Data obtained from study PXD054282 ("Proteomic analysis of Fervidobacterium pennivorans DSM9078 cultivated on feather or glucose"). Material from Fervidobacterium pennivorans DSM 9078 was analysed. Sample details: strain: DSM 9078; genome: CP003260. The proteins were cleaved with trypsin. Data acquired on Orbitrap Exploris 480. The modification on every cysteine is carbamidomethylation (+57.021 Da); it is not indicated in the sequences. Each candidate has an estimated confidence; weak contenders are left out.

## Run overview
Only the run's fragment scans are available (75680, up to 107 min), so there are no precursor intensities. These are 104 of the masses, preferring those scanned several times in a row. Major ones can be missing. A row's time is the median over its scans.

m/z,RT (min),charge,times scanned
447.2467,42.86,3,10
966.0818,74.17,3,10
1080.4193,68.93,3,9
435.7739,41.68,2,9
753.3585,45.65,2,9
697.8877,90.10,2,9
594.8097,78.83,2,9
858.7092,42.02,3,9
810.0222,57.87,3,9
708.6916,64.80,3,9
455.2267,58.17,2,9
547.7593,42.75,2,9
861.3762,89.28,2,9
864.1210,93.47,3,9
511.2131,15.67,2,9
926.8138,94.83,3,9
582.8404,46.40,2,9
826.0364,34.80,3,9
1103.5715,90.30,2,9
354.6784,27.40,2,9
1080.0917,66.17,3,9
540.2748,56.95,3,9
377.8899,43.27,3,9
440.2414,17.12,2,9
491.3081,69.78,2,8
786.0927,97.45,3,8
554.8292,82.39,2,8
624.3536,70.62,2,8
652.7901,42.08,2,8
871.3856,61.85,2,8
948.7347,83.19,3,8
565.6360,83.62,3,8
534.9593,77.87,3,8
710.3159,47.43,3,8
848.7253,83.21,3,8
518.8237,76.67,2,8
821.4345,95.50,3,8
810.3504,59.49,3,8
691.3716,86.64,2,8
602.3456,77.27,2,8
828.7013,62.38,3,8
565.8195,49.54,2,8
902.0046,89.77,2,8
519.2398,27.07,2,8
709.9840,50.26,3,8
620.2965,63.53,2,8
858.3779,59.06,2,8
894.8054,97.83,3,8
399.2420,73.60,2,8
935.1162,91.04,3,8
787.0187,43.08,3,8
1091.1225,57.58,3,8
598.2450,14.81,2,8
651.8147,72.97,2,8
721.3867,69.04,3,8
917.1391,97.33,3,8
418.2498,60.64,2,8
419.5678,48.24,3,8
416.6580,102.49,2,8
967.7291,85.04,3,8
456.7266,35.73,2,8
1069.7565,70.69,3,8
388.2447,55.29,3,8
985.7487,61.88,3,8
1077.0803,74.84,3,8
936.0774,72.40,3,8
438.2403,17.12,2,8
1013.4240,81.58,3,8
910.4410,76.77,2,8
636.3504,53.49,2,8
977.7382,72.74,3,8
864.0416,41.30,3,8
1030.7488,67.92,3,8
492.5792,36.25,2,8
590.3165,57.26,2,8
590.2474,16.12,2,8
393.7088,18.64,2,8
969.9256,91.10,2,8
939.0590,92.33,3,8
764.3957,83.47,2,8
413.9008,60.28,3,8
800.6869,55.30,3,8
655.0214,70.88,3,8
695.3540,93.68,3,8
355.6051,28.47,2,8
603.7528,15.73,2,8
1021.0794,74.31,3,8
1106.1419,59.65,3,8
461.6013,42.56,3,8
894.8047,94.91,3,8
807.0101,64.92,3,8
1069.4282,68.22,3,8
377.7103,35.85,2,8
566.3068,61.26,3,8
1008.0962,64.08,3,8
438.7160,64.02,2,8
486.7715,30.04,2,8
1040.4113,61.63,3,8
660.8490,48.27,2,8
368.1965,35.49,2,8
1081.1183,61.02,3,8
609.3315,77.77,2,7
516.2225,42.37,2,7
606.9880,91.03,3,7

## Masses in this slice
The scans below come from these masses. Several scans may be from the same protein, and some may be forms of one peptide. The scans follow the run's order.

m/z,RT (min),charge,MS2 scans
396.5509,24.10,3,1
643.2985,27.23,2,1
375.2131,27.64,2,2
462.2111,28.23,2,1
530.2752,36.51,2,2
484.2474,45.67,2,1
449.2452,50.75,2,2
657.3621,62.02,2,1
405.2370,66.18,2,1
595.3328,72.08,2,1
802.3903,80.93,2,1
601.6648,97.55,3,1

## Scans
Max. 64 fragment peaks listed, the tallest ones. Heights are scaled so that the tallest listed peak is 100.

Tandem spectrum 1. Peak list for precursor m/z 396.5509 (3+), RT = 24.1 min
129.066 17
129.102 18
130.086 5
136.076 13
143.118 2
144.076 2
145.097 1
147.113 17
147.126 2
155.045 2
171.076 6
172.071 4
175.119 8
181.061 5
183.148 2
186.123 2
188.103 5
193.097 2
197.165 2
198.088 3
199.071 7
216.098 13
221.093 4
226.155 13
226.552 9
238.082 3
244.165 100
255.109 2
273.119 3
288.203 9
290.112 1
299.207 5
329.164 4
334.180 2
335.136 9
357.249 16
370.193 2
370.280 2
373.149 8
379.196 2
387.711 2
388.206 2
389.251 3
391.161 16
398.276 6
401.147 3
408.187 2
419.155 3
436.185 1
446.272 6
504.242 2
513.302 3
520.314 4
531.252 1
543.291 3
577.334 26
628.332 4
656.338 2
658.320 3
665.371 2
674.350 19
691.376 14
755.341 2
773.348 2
Peptide matches: {"KGLVDDNGTIR": "probable"}
Protein: Uncharacterized protein (Ferpe_0079, H9U9P8)
Peaks accounted for:
288.203  y2
175.119  y1
446.272  y4
398.276  b4
299.207  b3
628.332  b6
513.302  b5
543.291  y5-NH3
658.320  y6-NH3
389.251  y3
370.280  a4
773.348  y7-NH3
186.123  b2

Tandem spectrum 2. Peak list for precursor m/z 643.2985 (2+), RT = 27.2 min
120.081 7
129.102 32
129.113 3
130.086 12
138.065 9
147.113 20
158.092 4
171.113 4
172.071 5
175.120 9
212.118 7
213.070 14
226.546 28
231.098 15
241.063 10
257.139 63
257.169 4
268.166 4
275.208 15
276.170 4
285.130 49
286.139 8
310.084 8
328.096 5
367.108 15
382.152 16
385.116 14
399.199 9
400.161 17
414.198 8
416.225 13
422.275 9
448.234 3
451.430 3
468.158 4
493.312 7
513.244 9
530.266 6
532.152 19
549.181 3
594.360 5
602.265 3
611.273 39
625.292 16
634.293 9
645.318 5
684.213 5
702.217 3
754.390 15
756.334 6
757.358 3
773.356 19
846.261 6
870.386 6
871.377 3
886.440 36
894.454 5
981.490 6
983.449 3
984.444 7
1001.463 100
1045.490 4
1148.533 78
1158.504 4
Peptide matches: {"HFDLENNPSGR": "secure"}
Protein: Uncharacterized protein (Ferpe_0079, H9U9P8)
Peaks accounted for:
1001.463  y9
1148.533  y10
257.139  a2
285.130  b2
886.440  y8
773.356  y7
400.161  b3
382.152  b3-H2O
416.225  y4
175.120  y1
513.244  b4
399.199  y4-NH3
634.293  prec-H2O^2+
984.444  y9-NH3
120.081  imm F
870.386  b7
756.334  b6
530.266  y5
158.092  y1-NH3
129.113  imm R
983.449  y9-H2O

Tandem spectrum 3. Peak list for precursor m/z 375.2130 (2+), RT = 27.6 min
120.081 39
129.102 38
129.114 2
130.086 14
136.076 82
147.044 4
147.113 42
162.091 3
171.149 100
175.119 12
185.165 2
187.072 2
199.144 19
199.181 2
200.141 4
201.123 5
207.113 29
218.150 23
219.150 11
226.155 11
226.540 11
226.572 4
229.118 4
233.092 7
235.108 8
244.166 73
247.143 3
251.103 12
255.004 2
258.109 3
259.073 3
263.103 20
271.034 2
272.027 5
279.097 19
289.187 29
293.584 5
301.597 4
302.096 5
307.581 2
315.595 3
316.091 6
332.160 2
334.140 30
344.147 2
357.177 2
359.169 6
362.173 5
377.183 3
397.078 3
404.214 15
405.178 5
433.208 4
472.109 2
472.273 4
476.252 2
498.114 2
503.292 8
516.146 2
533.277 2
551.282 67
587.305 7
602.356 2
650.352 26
Peptide matches: {"VVFDAAK": "secure"}
Protein: Transcriptional regulator/sugar kinase (Ferpe_0326, H9UAC4)
Peaks accounted for:
171.149  a2
551.282  y5
147.113  y1
120.081  imm F
129.102  y1-H2O
334.140  int FDA
289.187  y3
650.352  y6
218.150  y2
263.103  int FD
199.144  b2
404.214  y4
130.086  y1-NH3
219.150  int VF-CO
235.108  int FD-CO
405.178  int FDAA
201.123  y2-NH3
362.173  int VFD
200.141  y2-H2O
433.208  int VFDA
247.143  int VF
258.109  int DAA
187.072  int DA

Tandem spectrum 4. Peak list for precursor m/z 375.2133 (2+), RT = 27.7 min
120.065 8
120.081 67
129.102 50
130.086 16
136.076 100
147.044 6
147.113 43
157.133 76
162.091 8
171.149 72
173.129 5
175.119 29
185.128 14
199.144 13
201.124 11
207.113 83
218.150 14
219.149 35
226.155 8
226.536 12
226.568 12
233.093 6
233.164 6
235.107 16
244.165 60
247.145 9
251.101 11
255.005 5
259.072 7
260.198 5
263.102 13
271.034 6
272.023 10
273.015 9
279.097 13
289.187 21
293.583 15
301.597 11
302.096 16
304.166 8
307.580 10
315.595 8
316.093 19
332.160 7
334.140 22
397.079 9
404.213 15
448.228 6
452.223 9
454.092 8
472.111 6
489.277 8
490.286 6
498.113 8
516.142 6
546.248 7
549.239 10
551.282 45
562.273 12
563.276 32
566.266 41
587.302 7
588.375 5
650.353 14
Same precursor as scan 3 and at about the same time. Recurring here: scan 3's b2, y1, y2, y3, y4, y5 and y6.
Peptide matches: {"VVFDAAK": "probable"}
Protein: Transcriptional regulator/sugar kinase (Ferpe_0326, H9UAC4)
Peaks accounted for:
171.149  a2
120.081  imm F
129.102  y1-H2O
551.282  y5
147.113  y1
334.140  int FDA
289.187  y3
130.086  y1-NH3
404.213  y4
218.150  y2
650.353  y6
199.144  b2
201.124  y2-NH3

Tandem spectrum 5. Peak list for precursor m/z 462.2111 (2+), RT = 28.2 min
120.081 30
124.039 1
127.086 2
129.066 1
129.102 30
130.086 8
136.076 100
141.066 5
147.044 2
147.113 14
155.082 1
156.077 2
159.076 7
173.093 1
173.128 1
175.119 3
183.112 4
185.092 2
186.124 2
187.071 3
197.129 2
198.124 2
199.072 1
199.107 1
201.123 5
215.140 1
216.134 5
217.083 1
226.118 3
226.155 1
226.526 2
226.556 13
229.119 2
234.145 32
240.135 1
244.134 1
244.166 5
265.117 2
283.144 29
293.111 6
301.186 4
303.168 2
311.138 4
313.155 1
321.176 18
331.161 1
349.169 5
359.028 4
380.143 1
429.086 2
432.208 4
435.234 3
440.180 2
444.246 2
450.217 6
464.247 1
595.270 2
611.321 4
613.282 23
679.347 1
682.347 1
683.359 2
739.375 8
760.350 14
Peptide matches: {"YFYESSK": "secure"}
Protein: Uncharacterized protein (Ferpe_0079, H9U9P8)
Peaks accounted for:
136.076  imm Y
234.145  y2
120.081  imm F
129.102  y1-H2O
283.144  a2
613.282  y5
321.176  y3
147.113  y1
760.350  y6
130.086  y1-NH3
450.217  y4
293.111  int YE
216.134  y2-H2O
432.208  y4-H2O
311.138  b2
265.117  int YE-CO
303.168  y3-H2O
440.180  int FYE
595.270  y5-H2O
199.072  int ES-H2O
380.143  int YES
217.083  int ES

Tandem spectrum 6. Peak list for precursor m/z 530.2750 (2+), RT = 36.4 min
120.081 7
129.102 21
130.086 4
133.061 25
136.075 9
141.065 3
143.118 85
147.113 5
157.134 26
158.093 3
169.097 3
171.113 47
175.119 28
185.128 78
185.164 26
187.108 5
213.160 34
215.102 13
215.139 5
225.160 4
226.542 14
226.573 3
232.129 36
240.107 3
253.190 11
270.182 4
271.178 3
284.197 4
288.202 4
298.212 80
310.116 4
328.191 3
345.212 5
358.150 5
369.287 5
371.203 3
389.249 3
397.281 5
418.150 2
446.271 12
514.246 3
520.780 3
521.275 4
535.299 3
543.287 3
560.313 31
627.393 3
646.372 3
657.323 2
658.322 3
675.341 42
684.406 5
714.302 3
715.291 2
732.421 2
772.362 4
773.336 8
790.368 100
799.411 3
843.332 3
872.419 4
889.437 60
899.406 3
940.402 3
Relative to scan 1, the neutral mass is about 128.10 Da lighter. Shared peaks include scan 1's y1, y2, y3 and y4. Shifted by that mass: that scan's b3 to 171.113 (b2 here), b4 to 270.182 (b3 here).
Peptide matches: {"GLVDDNGTIR": "secure"}
Protein: Uncharacterized protein (Ferpe_0079, H9U9P8)
Peaks accounted for:
790.368  y7
143.118  a2
889.437  y8
171.113  b2
675.341  y6
213.160  int LV
560.313  y5
175.119  y1
185.164  int LV-CO
215.102  int VD
446.271  y4
773.336  y7-NH3
187.108  int VD-CO
215.139  int TI
521.275  prec-H2O^2+
270.182  b3
288.202  y2
389.249  y3
158.093  y1-NH3
543.287  y5-NH3
271.178  y2-NH3

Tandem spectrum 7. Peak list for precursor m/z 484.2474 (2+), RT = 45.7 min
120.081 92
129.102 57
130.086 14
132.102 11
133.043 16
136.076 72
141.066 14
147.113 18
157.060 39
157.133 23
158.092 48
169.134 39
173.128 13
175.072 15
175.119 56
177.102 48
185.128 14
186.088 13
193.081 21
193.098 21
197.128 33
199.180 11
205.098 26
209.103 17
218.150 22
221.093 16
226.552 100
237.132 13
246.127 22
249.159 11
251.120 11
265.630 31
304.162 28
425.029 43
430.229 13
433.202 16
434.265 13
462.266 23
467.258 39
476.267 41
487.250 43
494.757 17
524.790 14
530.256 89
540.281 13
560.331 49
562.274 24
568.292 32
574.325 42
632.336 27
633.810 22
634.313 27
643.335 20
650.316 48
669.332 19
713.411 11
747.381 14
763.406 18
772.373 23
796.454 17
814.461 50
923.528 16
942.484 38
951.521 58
Peptide matches: {"GFIYGPDAK": "probable"}
Protein: Uncharacterized protein (Ferpe_0079, H9U9P8)
Peaks accounted for:
120.081  imm F
136.076  imm Y
129.102  y1-H2O
177.102  a2
650.316  y6
487.250  y5
205.098  b2
218.150  y2
763.406  y7
147.113  y1
130.086  y1-NH3
430.229  y4

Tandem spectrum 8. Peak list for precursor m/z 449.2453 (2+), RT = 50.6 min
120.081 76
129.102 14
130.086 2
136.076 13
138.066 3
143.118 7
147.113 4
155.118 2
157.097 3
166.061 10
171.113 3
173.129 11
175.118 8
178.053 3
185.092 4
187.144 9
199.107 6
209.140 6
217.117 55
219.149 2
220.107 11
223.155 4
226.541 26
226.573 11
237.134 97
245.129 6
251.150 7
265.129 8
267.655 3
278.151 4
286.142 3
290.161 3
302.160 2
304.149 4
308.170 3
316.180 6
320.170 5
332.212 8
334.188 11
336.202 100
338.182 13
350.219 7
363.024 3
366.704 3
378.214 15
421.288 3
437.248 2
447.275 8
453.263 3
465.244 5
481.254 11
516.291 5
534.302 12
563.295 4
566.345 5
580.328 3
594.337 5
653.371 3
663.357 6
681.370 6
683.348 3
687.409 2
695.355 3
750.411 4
Peptide matches: {"FPVHISPT": "secure"}
Protein: Uncharacterized protein (Ferpe_0079, H9U9P8)
Peaks accounted for:
120.081  imm F
217.117  y2
338.182  int HIS
534.302  int PVHIS
334.188  int PVH
481.254  b4
350.219  int VHI
663.357  b6-H2O
681.370  b6
199.107  y2-H2O
245.129  b2
566.345  a5
320.170  int HIS-H2O
594.337  b5
750.411  y7
304.149  y3
366.704  y7-H2O^2+
286.142  y3-H2O
653.371  a6
437.248  int VHIS

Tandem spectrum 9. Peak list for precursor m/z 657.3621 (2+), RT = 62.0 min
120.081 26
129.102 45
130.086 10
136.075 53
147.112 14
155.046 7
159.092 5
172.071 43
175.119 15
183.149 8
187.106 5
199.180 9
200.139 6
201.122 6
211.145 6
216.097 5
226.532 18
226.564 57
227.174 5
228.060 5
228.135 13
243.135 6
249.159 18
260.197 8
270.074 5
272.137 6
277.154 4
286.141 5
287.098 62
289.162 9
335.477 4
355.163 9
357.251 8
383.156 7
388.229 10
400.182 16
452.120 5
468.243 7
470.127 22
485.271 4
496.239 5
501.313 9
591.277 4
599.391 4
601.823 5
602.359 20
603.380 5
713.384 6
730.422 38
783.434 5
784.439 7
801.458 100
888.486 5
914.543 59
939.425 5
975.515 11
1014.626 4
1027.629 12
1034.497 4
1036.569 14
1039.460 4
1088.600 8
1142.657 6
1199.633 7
Peptide matches: {"NGDLLAQTIVNR": "secure"}
Protein: Transcriptional regulator/sugar kinase (Ferpe_0326, H9UAC4)
Peaks accounted for:
801.458  y7
287.098  b3
914.543  y8
172.071  b2
730.422  y6
602.359  y5
400.182  b4
175.119  y1
1027.629  y9
388.229  y3
289.162  y2
199.180  int LL-CO
501.313  y4
784.439  y7-NH3
383.156  b4-NH3
155.046  b2-NH3
1142.657  y10
272.137  y2-NH3
496.239  b5-NH3
227.174  int LL
286.141  int GDL
270.074  b3-NH3

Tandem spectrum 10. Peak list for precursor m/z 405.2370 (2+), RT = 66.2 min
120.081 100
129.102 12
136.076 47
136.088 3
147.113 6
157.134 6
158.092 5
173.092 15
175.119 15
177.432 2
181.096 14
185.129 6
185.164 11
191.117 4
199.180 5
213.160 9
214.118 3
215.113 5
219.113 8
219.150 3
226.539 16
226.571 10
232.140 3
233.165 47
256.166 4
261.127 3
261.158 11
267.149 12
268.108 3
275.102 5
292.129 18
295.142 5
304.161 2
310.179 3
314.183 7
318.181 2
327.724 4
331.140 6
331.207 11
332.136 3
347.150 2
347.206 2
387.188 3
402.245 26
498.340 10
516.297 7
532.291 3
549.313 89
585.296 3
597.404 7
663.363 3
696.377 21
Peptide matches: {"LFFAVGR": "secure"}
Protein: Uncharacterized protein (Ferpe_0079, H9U9P8)
Peaks accounted for:
120.081  imm F
549.313  y5
233.165  a2
402.245  y4
696.377  y6
175.119  y1
267.149  int FF-CO
261.158  b2
331.207  y3
219.113  int FA
314.183  y3-NH3
215.113  y2-NH3
295.142  int FF
158.092  y1-NH3
191.117  int FA-CO
232.140  y2
532.291  y5-NH3
318.181  int FAV

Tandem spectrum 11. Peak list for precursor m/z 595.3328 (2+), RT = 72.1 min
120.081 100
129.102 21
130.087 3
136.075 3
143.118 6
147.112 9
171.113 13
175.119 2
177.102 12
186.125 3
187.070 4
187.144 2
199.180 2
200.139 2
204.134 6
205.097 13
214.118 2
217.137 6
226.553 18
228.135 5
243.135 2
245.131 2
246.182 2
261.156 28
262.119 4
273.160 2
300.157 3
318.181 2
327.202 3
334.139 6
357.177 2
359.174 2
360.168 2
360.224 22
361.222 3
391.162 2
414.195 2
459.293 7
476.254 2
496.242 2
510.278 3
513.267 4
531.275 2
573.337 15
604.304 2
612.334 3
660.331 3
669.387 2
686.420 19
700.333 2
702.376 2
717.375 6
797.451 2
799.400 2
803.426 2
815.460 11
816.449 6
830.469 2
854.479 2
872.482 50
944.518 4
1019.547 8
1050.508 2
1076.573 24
Peptide matches: {"LGFGELNVVGGK": "secure"}
Protein: Uncharacterized protein (Ferpe_0079, H9U9P8)
Peaks accounted for:
120.081  imm F
872.482  y9
261.156  y3
1076.573  y11
360.224  y4
129.102  y1-H2O
686.420  y7
573.337  y6
205.097  int GF
171.113  b2
177.102  int GF-CO
815.460  y8
147.112  y1
1019.547  y10
459.293  y5
334.139  int FGE
204.134  y2
143.118  a2
228.135  int LN
187.070  int GE
262.119  int GFG
186.125  y2-H2O
130.087  y1-NH3
510.278  y10^2+
327.202  int LNV
300.157  int GEL
797.451  y8-H2O
214.118  int NV
243.135  int EL
318.181  b3
357.177  int ELN
391.162  int GFGE
854.479  y9-H2O
200.139  int LN-CO
669.387  y7-NH3
414.195  int GELN

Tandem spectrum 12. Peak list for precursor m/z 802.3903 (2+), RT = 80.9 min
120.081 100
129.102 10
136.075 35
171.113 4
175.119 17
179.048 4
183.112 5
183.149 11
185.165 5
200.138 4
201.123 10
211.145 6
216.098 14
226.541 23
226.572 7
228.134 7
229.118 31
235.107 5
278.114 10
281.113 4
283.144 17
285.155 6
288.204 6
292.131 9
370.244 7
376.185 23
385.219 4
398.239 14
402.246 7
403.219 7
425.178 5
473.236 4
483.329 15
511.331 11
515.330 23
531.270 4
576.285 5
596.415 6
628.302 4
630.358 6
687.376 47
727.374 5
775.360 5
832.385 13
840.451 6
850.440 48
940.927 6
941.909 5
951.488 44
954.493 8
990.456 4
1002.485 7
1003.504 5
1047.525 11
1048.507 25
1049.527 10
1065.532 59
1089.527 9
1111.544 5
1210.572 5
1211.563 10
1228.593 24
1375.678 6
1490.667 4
Peptide matches: {"LDFYNTYGDINLR": "secure"}
Protein: Uncharacterized protein (Ferpe_0079, H9U9P8)
Peaks accounted for:
120.081  imm F
1065.532  y9
850.440  y7
687.376  y6
951.488  y8
136.075  imm Y
229.118  b2
1048.507  y9-NH3
1228.593  y10
515.330  y4
376.185  b3
175.119  y1
216.098  int NT
1047.525  y9-H2O
278.114  int YN
201.123  a2
1211.563  y10-NH3
228.134  int IN
402.246  y3
630.358  y5
288.204  y2
425.178  int FYN
385.219  y3-NH3
200.138  int IN-CO

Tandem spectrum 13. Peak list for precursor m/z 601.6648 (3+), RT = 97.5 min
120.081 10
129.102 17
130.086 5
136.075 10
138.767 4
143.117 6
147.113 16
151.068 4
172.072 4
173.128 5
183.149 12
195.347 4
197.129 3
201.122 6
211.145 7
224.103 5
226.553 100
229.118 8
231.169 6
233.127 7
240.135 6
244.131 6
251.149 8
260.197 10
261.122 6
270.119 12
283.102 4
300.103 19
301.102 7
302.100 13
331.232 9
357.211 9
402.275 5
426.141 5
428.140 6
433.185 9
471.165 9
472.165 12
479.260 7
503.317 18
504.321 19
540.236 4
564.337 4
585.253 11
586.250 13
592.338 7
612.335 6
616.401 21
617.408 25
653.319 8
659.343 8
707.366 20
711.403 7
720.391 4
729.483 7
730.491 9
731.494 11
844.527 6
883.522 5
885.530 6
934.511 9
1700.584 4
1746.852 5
Peptide matches: {"HLDLIDLNPILIYHN": "secure"}
Protein: Uncharacterized protein (Ferpe_0079, H9U9P8)
Peaks accounted for:
707.366  b6
270.119  y2
136.075  imm Y
934.511  b8
433.185  y3
659.343  y5
251.149  b2
592.338  b5
479.260  b4
240.135  b4^2+

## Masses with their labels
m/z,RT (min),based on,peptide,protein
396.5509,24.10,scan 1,KGLVDDNGTIR,Uncharacterized protein (H9U9P8)
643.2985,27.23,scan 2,HFDLENNPSGR,Uncharacterized protein (H9U9P8)
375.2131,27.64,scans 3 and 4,VVFDAAK,Transcriptional regulator/sugar kinase (H9UAC4)
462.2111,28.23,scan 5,YFYESSK,Uncharacterized protein (H9U9P8)
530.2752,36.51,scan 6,GLVDDNGTIR,Uncharacterized protein (H9U9P8)
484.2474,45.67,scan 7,GFIYGPDAK,Uncharacterized protein (H9U9P8)
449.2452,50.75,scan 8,FPVHISPT,Uncharacterized protein (H9U9P8)
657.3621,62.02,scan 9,NGDLLAQTIVNR,Transcriptional regulator/sugar kinase (H9UAC4)
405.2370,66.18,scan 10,LFFAVGR,Uncharacterized protein (H9U9P8)
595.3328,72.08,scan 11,LGFGELNVVGGK,Uncharacterized protein (H9U9P8)
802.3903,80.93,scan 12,LDFYNTYGDINLR,Uncharacterized protein (H9U9P8)
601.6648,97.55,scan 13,HLDLIDLNPILIYHN,Uncharacterized protein (H9U9P8)

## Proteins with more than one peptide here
- Scans 1, 2, 5, 6, 7, 8, 10, 11, 12 and 13: 10 peptides of Uncharacterized protein (Ferpe_0079, H9U9P8). These scans cover residues 173-179, 189-196, 244-250, 257-296, 385-395, 403-411 and 435-445 of its 507 residues.
- Scans 3, 4 and 9: 2 peptides of Transcriptional regulator/sugar kinase (Ferpe_0326, H9UAC4). These scans cover residues 213-231 of its 313 residues.